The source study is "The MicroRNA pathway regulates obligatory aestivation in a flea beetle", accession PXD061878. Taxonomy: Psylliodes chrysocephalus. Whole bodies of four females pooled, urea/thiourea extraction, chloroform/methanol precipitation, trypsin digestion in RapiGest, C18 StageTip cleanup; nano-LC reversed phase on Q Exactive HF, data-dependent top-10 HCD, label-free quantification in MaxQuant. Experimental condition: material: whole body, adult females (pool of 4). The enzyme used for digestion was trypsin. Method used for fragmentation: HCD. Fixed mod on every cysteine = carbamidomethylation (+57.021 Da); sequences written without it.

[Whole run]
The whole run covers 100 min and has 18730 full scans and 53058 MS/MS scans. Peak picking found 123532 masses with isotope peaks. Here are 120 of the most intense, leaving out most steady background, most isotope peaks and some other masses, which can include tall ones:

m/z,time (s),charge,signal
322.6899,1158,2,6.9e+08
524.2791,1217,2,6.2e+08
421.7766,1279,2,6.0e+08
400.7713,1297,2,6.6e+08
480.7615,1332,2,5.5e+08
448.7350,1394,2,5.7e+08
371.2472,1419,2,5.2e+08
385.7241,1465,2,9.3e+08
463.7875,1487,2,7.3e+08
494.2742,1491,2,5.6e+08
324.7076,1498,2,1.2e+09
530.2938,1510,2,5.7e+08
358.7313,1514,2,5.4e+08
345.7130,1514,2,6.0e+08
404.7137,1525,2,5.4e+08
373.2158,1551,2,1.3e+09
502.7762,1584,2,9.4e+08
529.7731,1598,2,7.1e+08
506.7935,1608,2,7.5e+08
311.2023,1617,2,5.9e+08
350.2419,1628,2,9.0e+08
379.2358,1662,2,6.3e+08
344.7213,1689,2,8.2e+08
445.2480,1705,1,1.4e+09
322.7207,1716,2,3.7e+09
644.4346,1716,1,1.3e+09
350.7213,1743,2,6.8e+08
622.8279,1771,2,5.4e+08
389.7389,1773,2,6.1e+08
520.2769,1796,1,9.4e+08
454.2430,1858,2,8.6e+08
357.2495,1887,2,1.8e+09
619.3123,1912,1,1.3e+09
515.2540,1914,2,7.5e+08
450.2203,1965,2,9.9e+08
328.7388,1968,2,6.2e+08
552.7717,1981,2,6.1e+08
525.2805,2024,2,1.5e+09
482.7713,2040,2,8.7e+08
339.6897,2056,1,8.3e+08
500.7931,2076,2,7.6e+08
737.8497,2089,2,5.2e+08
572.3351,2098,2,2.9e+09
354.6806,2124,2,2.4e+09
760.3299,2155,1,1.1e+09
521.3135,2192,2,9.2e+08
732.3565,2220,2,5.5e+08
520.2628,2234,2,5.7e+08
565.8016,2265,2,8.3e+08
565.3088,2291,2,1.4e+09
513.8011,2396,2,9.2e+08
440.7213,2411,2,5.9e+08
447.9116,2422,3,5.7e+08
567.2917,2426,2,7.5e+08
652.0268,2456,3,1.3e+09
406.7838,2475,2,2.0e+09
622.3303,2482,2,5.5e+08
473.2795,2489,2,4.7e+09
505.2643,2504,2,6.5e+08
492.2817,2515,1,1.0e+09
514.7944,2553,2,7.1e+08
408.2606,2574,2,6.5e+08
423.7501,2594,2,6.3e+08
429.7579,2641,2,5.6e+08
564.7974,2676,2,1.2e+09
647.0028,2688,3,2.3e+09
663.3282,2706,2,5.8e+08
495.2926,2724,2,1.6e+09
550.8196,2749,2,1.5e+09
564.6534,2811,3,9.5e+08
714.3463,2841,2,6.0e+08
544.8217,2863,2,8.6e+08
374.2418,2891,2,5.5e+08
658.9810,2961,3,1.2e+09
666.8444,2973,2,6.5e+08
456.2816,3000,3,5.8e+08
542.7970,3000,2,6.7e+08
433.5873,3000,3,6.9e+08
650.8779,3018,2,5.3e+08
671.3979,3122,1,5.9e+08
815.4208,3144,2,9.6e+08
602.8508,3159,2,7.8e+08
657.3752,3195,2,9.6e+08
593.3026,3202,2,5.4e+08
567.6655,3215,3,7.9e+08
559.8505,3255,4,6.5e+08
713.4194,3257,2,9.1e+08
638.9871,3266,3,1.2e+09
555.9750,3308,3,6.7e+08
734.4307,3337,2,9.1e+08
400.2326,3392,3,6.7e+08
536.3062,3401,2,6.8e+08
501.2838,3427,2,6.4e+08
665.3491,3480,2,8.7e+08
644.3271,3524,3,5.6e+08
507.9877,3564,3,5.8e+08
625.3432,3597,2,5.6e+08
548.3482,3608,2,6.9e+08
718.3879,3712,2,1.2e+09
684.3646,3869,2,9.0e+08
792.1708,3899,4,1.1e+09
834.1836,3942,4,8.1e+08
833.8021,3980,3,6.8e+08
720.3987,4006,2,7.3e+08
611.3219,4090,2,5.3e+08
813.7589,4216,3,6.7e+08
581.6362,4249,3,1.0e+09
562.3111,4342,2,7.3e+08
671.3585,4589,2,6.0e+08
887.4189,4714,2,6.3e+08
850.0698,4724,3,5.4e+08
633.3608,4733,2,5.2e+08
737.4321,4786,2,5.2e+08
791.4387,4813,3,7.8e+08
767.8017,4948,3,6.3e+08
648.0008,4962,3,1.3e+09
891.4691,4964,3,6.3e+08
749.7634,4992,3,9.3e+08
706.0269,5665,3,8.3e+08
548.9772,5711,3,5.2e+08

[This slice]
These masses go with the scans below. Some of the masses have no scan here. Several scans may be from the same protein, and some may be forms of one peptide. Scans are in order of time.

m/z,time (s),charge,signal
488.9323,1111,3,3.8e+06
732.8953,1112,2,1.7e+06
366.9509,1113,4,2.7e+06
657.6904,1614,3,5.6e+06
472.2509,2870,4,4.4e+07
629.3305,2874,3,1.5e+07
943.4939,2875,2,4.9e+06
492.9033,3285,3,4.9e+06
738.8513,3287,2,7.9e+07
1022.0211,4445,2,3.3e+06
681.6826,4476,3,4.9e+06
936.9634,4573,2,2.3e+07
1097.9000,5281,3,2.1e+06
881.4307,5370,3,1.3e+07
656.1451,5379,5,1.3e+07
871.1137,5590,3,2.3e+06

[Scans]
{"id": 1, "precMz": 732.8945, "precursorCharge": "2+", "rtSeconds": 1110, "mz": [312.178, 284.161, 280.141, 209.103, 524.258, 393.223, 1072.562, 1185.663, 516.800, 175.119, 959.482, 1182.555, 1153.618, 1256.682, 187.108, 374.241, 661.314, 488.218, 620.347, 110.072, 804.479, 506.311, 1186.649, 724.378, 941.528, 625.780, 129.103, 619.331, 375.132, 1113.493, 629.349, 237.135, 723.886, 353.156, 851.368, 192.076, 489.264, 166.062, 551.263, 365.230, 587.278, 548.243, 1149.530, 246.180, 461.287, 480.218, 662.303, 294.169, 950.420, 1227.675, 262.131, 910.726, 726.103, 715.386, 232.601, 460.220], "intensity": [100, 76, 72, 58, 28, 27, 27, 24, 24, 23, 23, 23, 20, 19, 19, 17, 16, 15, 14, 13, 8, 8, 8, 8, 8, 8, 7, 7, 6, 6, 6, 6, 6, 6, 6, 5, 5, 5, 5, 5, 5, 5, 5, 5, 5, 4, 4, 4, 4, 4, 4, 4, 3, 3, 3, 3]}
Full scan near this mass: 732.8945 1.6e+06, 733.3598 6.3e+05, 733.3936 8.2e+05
Proposed sequence: AHALINIAHPDHR [secure, 99%]
Peak identities:
m/z 110.072: immonium H
m/z 175.119: y1
m/z 209.103: b2
m/z 262.131: b3-H2O
m/z 280.141: b3
m/z 294.169: y2-H2O
m/z 312.178: y2
m/z 365.230: a4
m/z 393.223: b4
m/z 506.311: b5
m/z 524.258: y4
m/z 620.347: b6
m/z 661.314: y5
m/z 723.886: p-H2O(2+)
m/z 724.378: p-NH3(2+)
m/z 804.479: b8
m/z 941.528: b9
m/z 959.482: y8
m/z 1072.562: y9
m/z 1153.618: b11
m/z 1185.663: y10
m/z 1256.682: y11

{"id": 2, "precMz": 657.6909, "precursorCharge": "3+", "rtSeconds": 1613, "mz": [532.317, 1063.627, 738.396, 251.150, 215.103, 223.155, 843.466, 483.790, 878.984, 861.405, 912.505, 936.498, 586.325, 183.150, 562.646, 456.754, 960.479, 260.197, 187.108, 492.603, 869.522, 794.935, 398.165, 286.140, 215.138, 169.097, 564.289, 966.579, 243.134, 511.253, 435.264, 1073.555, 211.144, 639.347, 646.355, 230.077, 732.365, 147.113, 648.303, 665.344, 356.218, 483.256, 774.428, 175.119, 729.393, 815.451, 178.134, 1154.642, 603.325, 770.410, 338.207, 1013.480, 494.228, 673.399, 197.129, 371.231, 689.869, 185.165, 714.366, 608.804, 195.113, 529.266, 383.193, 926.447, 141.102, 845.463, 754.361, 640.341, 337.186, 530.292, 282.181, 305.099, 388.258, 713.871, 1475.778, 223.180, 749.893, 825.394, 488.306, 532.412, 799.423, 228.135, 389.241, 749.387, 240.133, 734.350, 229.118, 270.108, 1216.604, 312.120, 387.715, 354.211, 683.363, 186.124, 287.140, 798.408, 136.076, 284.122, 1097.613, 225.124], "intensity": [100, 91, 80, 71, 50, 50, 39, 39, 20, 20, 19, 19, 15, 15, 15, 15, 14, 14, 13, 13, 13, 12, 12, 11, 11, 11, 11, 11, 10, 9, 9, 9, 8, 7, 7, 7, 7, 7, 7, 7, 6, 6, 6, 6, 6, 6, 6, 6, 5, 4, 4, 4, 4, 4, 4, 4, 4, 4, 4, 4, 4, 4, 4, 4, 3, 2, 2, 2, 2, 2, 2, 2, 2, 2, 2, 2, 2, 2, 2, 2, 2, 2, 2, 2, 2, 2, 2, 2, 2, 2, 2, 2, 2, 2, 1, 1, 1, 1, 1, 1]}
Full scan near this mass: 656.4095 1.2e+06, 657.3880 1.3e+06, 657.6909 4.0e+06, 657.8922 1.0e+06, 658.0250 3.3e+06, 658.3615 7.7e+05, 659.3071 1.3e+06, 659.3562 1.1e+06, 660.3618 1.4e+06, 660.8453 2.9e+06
Proposed sequence: VDAPLPSHGGKPPTEVELK [secure, 99%]
Peak identities:
m/z 147.113: y1
m/z 187.108: a2
m/z 215.103: b2
m/z 260.197: y2
m/z 282.181: int. APL
m/z 284.122: int. DAP
m/z 286.140: b3
m/z 371.231: y3-H2O
m/z 383.193: b4
m/z 389.241: y3
m/z 456.754: y8(2+)
m/z 488.306: y4
m/z 562.646: y16(3+)
m/z 564.289: int. PSHGGK
m/z 586.325: y17(3+)
m/z 646.355: y12(2+)
m/z 689.869: y13(2+)
m/z 729.393: y14-H2O(2+)
m/z 738.396: y14(2+)
m/z 794.935: y15(2+)
m/z 815.451: y7
m/z 843.466: y16(2+)
m/z 878.984: y17(2+)
m/z 912.505: y8
m/z 936.498: y18(2+)
m/z 1097.613: y10
m/z 1154.642: y11
m/z 1475.778: y14

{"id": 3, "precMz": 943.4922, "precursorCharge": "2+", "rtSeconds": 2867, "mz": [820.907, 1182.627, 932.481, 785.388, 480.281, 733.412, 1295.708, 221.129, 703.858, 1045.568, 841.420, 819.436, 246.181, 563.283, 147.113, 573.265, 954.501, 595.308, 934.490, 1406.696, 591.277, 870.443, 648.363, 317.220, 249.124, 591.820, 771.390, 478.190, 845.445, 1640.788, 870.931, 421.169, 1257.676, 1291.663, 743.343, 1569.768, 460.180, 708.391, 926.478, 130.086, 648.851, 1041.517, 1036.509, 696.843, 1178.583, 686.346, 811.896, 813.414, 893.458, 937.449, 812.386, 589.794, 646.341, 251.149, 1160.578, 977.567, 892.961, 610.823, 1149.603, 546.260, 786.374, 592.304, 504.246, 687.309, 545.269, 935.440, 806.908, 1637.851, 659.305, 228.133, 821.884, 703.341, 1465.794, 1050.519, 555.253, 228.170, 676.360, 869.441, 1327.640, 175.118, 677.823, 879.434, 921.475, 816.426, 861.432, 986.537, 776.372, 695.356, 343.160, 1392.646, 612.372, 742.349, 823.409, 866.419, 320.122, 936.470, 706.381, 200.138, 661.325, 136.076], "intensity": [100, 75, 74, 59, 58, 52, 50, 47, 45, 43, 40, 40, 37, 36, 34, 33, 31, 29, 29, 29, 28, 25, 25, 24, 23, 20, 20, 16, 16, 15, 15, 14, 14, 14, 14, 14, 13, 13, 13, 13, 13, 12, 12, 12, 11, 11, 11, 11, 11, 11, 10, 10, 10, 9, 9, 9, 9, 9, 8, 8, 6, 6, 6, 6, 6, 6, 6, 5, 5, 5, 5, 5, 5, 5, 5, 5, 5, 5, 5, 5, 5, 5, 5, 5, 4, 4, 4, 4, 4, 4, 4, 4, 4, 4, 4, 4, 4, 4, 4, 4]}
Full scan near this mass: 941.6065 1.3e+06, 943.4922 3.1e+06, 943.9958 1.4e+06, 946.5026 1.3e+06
Proposed sequence: TFGDGIIHISHIDYAVK [secure, 99%]
Peak identities:
m/z 130.086: y1-NH3
m/z 136.076: immonium Y
m/z 147.113: y1
m/z 221.129: a2
m/z 228.170: y2-H2O
m/z 246.181: y2
m/z 249.124: b2
m/z 251.149: int. IH
m/z 317.220: y3
m/z 320.122: int. FGD
m/z 343.160: int. GDGI
m/z 421.169: b4
m/z 460.180: b5-H2O
m/z 478.190: b5
m/z 480.281: y4
m/z 563.283: a6
m/z 573.265: b6-H2O
m/z 589.794: b11(2+)
m/z 591.277: b6
m/z 591.820: y10(2+)
m/z 595.308: y5
m/z 646.341: b12(2+)
m/z 648.363: y11(2+)
m/z 686.346: b7-H2O
m/z 703.858: b13(2+)
m/z 708.391: y6
m/z 733.412: y13(2+)
m/z 776.372: b14-H2O(2+)
m/z 785.388: b14(2+)
m/z 811.896: b15-H2O(2+)
m/z 819.436: y15(2+)
m/z 820.907: b15(2+)
m/z 823.409: b8-H2O
m/z 841.420: b8
m/z 845.445: y7
m/z 861.432: b16-H2O(2+)
m/z 870.443: b16(2+)
m/z 892.961: y16(2+)
m/z 893.458: y16(2+) M+1
m/z 932.481: y8
m/z 934.490: p-H2O(2+)
m/z 954.501: b9
m/z 1041.517: b10
m/z 1045.568: y9
m/z 1160.578: b11-H2O
m/z 1178.583: b11
m/z 1182.627: y10
m/z 1291.663: b12
m/z 1295.708: y11
m/z 1406.696: b13
m/z 1465.794: y13
m/z 1569.768: b14
m/z 1637.851: y15
m/z 1640.788: b15

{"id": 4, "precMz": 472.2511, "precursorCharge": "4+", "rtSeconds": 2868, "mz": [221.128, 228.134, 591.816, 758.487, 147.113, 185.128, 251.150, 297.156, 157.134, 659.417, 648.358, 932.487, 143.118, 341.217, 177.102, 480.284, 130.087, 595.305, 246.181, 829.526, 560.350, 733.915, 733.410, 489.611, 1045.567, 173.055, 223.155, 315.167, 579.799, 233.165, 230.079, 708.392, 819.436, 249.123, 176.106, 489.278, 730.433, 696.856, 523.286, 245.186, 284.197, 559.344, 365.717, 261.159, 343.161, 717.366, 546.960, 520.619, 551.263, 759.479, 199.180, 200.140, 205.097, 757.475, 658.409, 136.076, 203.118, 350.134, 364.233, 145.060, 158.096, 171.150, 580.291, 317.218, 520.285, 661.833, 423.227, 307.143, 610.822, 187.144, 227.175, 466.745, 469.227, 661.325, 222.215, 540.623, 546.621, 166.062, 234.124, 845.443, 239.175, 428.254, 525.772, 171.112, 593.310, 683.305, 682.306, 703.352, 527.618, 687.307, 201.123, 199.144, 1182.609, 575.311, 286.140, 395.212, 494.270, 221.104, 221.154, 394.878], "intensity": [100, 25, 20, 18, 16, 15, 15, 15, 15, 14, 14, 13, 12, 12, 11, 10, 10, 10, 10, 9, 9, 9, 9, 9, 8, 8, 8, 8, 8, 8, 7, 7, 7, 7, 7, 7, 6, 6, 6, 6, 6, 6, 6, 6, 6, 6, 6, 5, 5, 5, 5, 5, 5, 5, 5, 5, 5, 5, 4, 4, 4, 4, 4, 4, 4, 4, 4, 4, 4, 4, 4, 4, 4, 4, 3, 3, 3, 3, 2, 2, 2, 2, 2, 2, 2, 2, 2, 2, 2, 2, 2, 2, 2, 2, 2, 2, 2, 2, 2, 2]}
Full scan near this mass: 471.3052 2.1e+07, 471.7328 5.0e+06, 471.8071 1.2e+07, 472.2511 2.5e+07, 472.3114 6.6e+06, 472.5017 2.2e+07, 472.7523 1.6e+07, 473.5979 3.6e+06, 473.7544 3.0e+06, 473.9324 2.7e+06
Same neutral mass as scan 3, in a different charge state and at about the same time. Shared peaks include that scan's y6, y7, y8, y9, y10(2+), y11(2+), y13(2+) and y15(2+).
Proposed sequence: TFGDGIIHISHIDYAVK [secure, 99%]
Peak identities:
m/z 130.087: y1-NH3
m/z 136.076: immonium Y
m/z 147.113: y1
m/z 221.128: a2
m/z 230.079: int. GDG
m/z 246.181: y2
m/z 249.123: b2
m/z 284.197: int. GII
m/z 286.140: int. DGI
m/z 317.218: y3
m/z 343.161: int. GDGI
m/z 350.134: int. DYA
m/z 364.233: int. IIH
m/z 394.878: y10(3+)
m/z 395.212: y10(3+) M+1
m/z 423.227: y7(2+)
m/z 466.745: y8(2+)
m/z 480.284: y4
m/z 489.278: y13(3+)
m/z 489.611: y13(3+) M+1
m/z 523.286: y9(2+)
m/z 527.618: y14(3+)
m/z 546.621: y15(3+)
m/z 546.960: y15(3+) M+1
m/z 591.816: y10(2+)
m/z 595.305: y5
m/z 648.358: y11(2+)
m/z 708.392: y6
m/z 733.410: y13(2+)
m/z 733.915: y13(2+) M+1
m/z 819.436: y15(2+)
m/z 845.443: y7
m/z 932.487: y8
m/z 1045.567: y9

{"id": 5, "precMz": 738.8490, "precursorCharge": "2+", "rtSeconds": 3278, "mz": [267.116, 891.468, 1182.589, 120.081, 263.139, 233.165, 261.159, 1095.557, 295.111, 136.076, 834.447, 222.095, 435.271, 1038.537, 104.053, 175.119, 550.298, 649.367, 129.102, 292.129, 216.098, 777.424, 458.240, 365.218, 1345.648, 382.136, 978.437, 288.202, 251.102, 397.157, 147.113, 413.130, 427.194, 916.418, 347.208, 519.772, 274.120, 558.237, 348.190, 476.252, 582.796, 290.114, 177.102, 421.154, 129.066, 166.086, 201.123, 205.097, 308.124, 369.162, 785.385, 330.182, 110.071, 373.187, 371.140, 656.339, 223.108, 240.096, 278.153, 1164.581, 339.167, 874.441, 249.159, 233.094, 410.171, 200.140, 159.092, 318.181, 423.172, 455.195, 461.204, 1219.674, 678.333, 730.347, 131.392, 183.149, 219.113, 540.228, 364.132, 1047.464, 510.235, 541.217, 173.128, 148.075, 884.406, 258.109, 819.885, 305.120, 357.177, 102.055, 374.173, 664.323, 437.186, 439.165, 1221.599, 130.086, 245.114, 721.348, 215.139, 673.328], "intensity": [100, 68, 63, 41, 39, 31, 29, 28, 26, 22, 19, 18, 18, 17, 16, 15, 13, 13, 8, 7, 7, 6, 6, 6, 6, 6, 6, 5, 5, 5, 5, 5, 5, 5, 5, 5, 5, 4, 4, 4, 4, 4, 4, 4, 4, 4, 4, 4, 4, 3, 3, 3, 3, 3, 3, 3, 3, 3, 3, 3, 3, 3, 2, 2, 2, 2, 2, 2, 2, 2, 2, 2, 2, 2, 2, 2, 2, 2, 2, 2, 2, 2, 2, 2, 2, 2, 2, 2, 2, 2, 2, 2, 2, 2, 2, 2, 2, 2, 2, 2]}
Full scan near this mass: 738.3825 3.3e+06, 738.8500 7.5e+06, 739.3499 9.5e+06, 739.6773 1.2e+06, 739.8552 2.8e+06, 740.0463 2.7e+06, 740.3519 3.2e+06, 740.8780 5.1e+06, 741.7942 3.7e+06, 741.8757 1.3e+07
Proposed sequence: MYSGFGGQVDFIR [secure, 99%]
Peak identities:
m/z 104.053: immonium M
m/z 120.081: immonium F
m/z 136.076: immonium Y
m/z 175.119: y1
m/z 177.102: int. GF-CO
m/z 205.097: int. GF
m/z 223.108: int. YS-CO
m/z 233.094: int. YS-H2O
m/z 233.165: int. FI-CO
m/z 251.102: int. YS
m/z 261.159: int. FI
m/z 267.116: a2
m/z 274.120: int. SGF-H2O
m/z 288.202: y2
m/z 290.114: int. YSG-H2O
m/z 292.129: int. SGF
m/z 295.111: b2
m/z 308.124: int. YSG
m/z 364.132: b3-H2O
m/z 421.154: b4-H2O
m/z 435.271: y3
m/z 439.165: b4
m/z 455.195: int. YSGF
m/z 519.772: y9(2+)
m/z 550.298: y4
m/z 582.796: y11-H2O(2+)
m/z 649.367: y5
m/z 664.323: y12-H2O(2+)
m/z 673.328: y12(2+)
m/z 777.424: y6
m/z 834.447: y7
m/z 874.441: y8-NH3
m/z 891.468: y8
m/z 1038.537: y9
m/z 1095.557: y10
m/z 1164.581: y11-H2O
m/z 1182.589: y11
m/z 1345.648: y12

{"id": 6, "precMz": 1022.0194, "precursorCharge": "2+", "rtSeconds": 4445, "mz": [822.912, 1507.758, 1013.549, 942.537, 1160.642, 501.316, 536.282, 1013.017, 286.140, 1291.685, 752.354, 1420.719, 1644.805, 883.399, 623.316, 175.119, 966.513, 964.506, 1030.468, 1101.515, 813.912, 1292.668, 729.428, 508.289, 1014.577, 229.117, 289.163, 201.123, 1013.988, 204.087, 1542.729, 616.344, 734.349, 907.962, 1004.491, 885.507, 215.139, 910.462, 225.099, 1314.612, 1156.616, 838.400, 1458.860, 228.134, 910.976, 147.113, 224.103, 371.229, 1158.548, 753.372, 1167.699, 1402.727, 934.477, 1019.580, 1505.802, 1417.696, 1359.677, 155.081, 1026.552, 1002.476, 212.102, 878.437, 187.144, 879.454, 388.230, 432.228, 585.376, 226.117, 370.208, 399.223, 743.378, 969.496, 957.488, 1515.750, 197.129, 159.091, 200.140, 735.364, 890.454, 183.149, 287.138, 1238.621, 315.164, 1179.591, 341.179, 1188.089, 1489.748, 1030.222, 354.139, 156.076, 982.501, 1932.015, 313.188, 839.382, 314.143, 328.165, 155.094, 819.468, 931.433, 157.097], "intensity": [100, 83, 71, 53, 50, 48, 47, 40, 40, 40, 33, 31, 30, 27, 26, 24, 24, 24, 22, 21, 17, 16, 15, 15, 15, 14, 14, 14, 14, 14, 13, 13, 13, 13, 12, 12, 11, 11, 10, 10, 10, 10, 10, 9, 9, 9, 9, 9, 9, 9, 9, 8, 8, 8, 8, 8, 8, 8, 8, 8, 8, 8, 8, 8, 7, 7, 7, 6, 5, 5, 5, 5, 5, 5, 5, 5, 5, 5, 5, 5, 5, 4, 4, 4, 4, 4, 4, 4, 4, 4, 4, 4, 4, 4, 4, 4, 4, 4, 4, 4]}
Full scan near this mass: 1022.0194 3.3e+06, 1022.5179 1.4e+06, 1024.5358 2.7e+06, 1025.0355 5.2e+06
Proposed sequence: DLGIHSEMFAGGVIDLVNR [secure, 99%]
Peak identities:
m/z 157.097: int. GV
m/z 175.119: y1
m/z 201.123: a2
m/z 225.099: int. HS
m/z 229.117: b2
m/z 286.140: b3
m/z 289.163: y2
m/z 354.139: int. HSE
m/z 371.229: a4
m/z 388.230: y3
m/z 399.223: b4
m/z 501.316: y4
m/z 508.289: a5
m/z 536.282: b5
m/z 616.344: y5
m/z 623.316: b6
m/z 729.428: y6
m/z 734.349: b7-H2O
m/z 752.354: b7
m/z 813.912: y15-H2O(2+)
m/z 822.912: y15(2+)
m/z 879.454: y16(2+)
m/z 883.399: b8
m/z 885.507: y8
m/z 907.962: y17(2+)
m/z 942.537: y9
m/z 964.506: y18(2+)
m/z 1002.476: a9
m/z 1013.017: p-H2O(2+)
m/z 1030.468: b9
m/z 1101.515: b10
m/z 1160.642: y11
m/z 1291.685: y12
m/z 1314.612: b13
m/z 1402.727: y13-H2O
m/z 1420.719: y13
m/z 1489.748: y14-H2O
m/z 1507.758: y14
m/z 1542.729: b15
m/z 1644.805: y15

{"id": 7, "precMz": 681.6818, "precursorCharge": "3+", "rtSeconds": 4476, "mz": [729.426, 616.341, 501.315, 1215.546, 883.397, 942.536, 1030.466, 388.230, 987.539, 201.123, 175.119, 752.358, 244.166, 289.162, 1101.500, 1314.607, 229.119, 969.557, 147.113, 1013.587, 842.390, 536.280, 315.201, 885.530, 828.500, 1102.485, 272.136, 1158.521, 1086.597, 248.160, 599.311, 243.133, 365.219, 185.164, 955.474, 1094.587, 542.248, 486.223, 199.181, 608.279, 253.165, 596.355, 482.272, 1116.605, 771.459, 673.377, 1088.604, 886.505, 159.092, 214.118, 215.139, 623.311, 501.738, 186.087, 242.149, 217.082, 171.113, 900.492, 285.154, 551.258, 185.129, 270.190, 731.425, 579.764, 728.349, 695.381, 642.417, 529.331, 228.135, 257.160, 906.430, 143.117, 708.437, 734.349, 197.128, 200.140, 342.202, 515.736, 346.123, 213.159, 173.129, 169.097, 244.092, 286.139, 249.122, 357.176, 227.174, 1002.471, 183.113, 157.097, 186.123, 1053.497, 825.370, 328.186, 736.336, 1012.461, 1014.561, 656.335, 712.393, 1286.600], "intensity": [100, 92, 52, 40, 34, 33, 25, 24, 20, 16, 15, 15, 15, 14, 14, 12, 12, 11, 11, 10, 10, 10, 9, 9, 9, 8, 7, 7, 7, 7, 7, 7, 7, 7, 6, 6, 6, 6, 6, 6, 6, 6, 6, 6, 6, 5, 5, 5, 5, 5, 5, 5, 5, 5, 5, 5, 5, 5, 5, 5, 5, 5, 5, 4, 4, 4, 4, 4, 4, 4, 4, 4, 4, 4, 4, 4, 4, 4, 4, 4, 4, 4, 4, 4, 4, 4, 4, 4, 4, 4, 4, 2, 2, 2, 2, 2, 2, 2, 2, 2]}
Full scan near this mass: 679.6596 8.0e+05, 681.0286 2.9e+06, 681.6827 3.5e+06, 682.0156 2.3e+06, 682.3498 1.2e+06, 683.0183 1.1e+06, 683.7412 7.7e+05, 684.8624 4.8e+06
The same neutral mass as scan 6, in a different charge state. The peaks in common include scan 6's b13, y1, y2, y3, y4, y5, y6 and y9.
Proposed sequence: DLGIHSEMFAGGVIDLVNR [secure, 99%]
Peak identities:
m/z 143.117: int. LG-CO
m/z 157.097: int. GV
m/z 171.113: int. LG
m/z 175.119: y1
m/z 185.164: int. VI-CO
m/z 186.087: int. AGG
m/z 186.123: int. VN-CO
m/z 201.123: a2
m/z 213.159: int. VI
m/z 214.118: int. VN
m/z 217.082: int. SE
m/z 229.119: b2
m/z 272.136: y2-NH3
m/z 285.154: int. AGGV
m/z 286.139: b3
m/z 289.162: y2
m/z 328.186: int. VID
m/z 342.202: int. IDL
m/z 365.219: y6(2+)
m/z 388.230: y3
m/z 501.315: y4
m/z 515.736: b9(2+)
m/z 536.280: b5
m/z 542.248: b10-H2O(2+)
m/z 551.258: b10(2+)
m/z 579.764: b11(2+)
m/z 599.311: y5-NH3
m/z 608.279: b12(2+)
m/z 616.341: y5
m/z 623.311: b6
m/z 712.393: y6-NH3
m/z 729.426: y6
m/z 734.349: b7-H2O
m/z 752.358: b7
m/z 828.500: y7
m/z 883.397: b8
m/z 942.536: y9
m/z 1002.471: a9
m/z 1012.461: b9-H2O
m/z 1030.466: b9
m/z 1101.500: b10
m/z 1158.521: b11
m/z 1215.546: b12
m/z 1314.607: b13

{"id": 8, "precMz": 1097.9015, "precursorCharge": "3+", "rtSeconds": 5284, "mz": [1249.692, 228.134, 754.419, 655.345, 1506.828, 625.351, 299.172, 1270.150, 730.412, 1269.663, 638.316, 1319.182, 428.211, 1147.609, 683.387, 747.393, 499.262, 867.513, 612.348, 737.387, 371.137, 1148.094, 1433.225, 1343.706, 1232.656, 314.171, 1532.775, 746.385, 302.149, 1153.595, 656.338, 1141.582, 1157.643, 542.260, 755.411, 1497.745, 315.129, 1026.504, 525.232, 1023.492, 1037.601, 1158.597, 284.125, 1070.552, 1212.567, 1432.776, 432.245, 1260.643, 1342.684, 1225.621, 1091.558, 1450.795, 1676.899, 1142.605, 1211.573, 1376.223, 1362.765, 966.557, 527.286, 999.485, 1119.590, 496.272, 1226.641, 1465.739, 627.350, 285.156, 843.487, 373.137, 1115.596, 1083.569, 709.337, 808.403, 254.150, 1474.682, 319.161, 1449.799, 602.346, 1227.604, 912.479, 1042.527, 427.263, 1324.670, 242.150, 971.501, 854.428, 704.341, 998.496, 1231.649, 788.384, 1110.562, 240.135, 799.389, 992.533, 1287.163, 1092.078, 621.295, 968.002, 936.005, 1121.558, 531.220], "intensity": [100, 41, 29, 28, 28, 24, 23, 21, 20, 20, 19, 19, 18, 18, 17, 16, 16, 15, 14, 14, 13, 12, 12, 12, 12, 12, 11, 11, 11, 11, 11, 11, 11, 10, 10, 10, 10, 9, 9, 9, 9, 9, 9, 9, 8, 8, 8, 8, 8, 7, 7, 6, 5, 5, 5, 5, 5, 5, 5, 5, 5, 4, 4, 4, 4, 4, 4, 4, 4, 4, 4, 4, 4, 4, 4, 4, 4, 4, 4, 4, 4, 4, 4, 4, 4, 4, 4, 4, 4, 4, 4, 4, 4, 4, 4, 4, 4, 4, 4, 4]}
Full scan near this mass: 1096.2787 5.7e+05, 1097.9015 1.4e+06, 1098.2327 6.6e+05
Proposed sequence: NIAENLVEDGATLQM[Oxidation]GIGSIPDAVLAALTNHK [secure, 99%]
Peak identities:
m/z 228.134: b2
m/z 242.150: int. LQ
m/z 284.125: int. PDA
m/z 299.172: b3
m/z 314.171: int. IAE
m/z 315.129: int. AEN
m/z 373.137: int. EDGA
m/z 428.211: b4
m/z 499.262: y4
m/z 525.232: b5-NH3
m/z 542.260: b5
m/z 612.348: y5
m/z 625.351: y12(2+)
m/z 627.350: a6
m/z 638.316: b6-NH3
m/z 655.345: b6
m/z 683.387: y6
m/z 737.387: b7-NH3
m/z 754.419: b7
m/z 867.513: y8
m/z 912.479: y18(2+)
m/z 966.557: y9
m/z 968.002: y19-NH3(2+)
m/z 998.496: b9
m/z 1037.601: y10
m/z 1083.569: y21(2+)
m/z 1147.609: y23(2+)
m/z 1227.604: b12
m/z 1232.656: y12-NH3
m/z 1249.692: y12
m/z 1260.643: y25-H2O(2+)
m/z 1269.663: y25(2+)
m/z 1319.182: y26(2+)
m/z 1362.765: y13
m/z 1432.776: y14-NH3
m/z 1449.799: y14
m/z 1450.795: y14 M+1
m/z 1506.828: y15
m/z 1532.775: y30(2+)

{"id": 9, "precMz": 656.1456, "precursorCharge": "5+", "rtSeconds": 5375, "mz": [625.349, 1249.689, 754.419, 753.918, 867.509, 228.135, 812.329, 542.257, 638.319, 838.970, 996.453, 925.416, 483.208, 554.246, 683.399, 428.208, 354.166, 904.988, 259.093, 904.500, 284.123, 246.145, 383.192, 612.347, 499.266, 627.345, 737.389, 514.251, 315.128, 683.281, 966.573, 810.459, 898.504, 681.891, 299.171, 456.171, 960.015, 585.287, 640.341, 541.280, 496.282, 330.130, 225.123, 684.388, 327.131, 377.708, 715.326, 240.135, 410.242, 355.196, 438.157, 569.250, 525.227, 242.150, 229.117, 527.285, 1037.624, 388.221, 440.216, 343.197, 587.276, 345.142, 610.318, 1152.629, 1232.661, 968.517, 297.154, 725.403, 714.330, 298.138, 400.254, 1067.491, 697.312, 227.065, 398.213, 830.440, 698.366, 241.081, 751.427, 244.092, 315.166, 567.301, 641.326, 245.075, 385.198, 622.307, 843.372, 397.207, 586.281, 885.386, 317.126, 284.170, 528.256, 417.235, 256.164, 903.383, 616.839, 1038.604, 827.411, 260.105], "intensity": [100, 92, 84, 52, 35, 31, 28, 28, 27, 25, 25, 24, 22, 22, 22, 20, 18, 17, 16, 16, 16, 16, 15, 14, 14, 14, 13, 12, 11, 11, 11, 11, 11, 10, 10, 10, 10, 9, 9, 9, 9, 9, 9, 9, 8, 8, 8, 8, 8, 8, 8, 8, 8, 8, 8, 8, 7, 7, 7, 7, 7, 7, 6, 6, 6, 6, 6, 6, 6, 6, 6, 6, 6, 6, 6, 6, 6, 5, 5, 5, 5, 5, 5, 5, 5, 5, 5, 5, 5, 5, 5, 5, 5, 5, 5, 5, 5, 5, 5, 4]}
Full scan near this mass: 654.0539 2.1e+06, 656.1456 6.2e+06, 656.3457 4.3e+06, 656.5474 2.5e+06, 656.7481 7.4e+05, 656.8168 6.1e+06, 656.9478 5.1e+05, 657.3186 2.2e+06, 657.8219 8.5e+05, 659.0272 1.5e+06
Proposed sequence: NIAENLVEDGATLQMGIGSIPDAVLAALTNHK isolated at M+1 [secure, 99%]
Peak identities:
m/z 227.065: int. ED-H2O
m/z 228.135: b2
m/z 229.117: int. VE
m/z 242.150: int. LQ
m/z 244.092: int. EN
m/z 245.075: int. ED
m/z 256.164: int. LAA
m/z 260.105: int. QM
m/z 284.123: int. PDA
m/z 284.170: y2
m/z 299.171: b3
m/z 315.128: int. AEN
m/z 315.166: int. GIGS
m/z 317.126: int. QMG
m/z 343.197: int. TLQ
m/z 345.142: int. DGAT
m/z 355.196: int. GSIP
m/z 377.708: y7(2+)
m/z 383.192: int. PDAV
m/z 397.207: int. IPDA
m/z 398.213: y3
m/z 417.235: y12(3+)
m/z 428.208: b4
m/z 499.266: y4
m/z 525.227: b5-NH3
m/z 542.257: b5
m/z 612.347: y5
m/z 616.839: y12-NH3(2+)
m/z 625.349: y12(2+)
m/z 638.319: b6-NH3
m/z 681.891: y13(2+)
m/z 725.403: y14(2+)
m/z 737.389: b7-NH3
m/z 753.918: y15(2+)
m/z 754.419: b7
m/z 810.459: y16(2+)
m/z 838.970: y17(2+)
m/z 867.509: y8
m/z 904.500: y18(2+)
m/z 960.015: y19-NH3(2+)
m/z 966.573: y9
m/z 968.517: y19(2+)
m/z 1037.624: y10
m/z 1152.629: y11
m/z 1232.661: y12-NH3
m/z 1249.689: y12

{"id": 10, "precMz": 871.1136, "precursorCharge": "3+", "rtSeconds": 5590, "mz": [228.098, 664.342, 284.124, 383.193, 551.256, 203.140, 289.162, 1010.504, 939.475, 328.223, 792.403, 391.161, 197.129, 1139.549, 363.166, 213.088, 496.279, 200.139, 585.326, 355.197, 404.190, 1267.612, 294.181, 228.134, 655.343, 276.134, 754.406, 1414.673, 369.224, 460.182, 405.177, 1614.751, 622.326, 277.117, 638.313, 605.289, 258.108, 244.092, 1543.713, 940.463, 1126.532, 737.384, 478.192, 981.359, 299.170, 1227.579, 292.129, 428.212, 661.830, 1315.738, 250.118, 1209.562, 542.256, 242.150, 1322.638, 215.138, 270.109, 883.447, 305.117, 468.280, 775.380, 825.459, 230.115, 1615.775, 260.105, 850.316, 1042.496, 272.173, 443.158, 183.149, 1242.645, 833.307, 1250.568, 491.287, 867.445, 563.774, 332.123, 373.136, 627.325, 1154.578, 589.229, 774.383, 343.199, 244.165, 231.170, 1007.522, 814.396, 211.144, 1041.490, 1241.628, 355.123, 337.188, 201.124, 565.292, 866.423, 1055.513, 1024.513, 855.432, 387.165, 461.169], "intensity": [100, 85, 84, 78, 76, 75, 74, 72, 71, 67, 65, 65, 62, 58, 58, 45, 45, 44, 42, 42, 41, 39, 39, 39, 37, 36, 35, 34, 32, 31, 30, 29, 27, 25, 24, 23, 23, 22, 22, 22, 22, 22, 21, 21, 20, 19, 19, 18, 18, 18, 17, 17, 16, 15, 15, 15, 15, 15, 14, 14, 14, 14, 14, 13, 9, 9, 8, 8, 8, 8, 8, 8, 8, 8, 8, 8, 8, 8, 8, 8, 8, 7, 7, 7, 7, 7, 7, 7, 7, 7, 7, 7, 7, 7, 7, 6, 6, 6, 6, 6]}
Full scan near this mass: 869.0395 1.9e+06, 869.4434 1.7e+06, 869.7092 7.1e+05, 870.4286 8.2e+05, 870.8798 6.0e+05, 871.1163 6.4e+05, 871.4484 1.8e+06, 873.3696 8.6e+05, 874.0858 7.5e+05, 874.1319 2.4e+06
Against scan 8, this peptide measures about 680.36 Da lighter. Shared peaks include scan 8's b2, b3, b4, b5, b6, b7 and b12.
Proposed sequence: NIAENLVEDGATLQMGIGSIPDAVLA [probable, 90%]
Peak identities:
m/z 200.139: a2
m/z 203.140: y2
m/z 228.134: b2
m/z 299.170: b3
m/z 428.212: b4
m/z 542.256: b5
m/z 585.326: y6
m/z 638.313: b6-NH3
m/z 655.343: b6
m/z 737.384: b7-NH3
m/z 754.406: b7
m/z 866.423: b8-NH3
m/z 883.447: b8
m/z 1126.532: b11
m/z 1209.562: b12-H2O
m/z 1227.579: b12
m/z 1322.638: b13-H2O

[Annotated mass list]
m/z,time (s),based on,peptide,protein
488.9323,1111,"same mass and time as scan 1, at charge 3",AHALINIAHPDHR,Acetyl-CoA hydrolase (A0A9P0CIF1)
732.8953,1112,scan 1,AHALINIAHPDHR,Acetyl-CoA hydrolase (A0A9P0CIF1)
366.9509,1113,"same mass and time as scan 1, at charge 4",AHALINIAHPDHR,Acetyl-CoA hydrolase (A0A9P0CIF1)
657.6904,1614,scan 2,VDAPLPSHGGKPPTEVELK,Acetyl-CoA hydrolase (A0A9P0CIF1)
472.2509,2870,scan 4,TFGDGIIHISHIDYAVK,Acetyl-CoA hydrolase (A0A9P0CIF1)
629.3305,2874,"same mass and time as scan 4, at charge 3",TFGDGIIHISHIDYAVK,Acetyl-CoA hydrolase (A0A9P0CIF1)
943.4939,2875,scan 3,TFGDGIIHISHIDYAVK,Acetyl-CoA hydrolase (A0A9P0CIF1)
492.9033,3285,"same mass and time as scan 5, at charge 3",MYSGFGGQVDFIR,Acetyl-CoA hydrolase (A0A9P0CIF1)
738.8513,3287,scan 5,MYSGFGGQVDFIR,Acetyl-CoA hydrolase (A0A9P0CIF1)
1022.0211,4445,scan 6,DLGIHSEMFAGGVIDLVNR,Acetyl-CoA hydrolase (A0A9P0CIF1)
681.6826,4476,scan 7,DLGIHSEMFAGGVIDLVNR,Acetyl-CoA hydrolase (A0A9P0CIF1)
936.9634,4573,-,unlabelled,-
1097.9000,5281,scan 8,NIAENLVEDGATLQM[Oxidation]GIGSIPDAVLAALTNHK,Acetyl-CoA hydrolase (A0A9P0CIF1)
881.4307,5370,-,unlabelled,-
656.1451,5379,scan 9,NIAENLVEDGATLQMGIGSIPDAVLAALTNHK isolated at M+1,Acetyl-CoA hydrolase (A0A9P0CIF1)
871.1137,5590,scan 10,NIAENLVEDGATLQMGIGSIPDAVLA,Acetyl-CoA hydrolase (A0A9P0CIF1)

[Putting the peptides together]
- Scans 1, 2, 3, 4, 5, 6, 7, 8, 9 and 10: 7 peptides of Acetyl-CoA hydrolase (PSYICH_LOCUS1176, A0A9P0CIF1). These scans cover residues 200-235, 239-289, 369-381 and 446-458 of its 475 residues.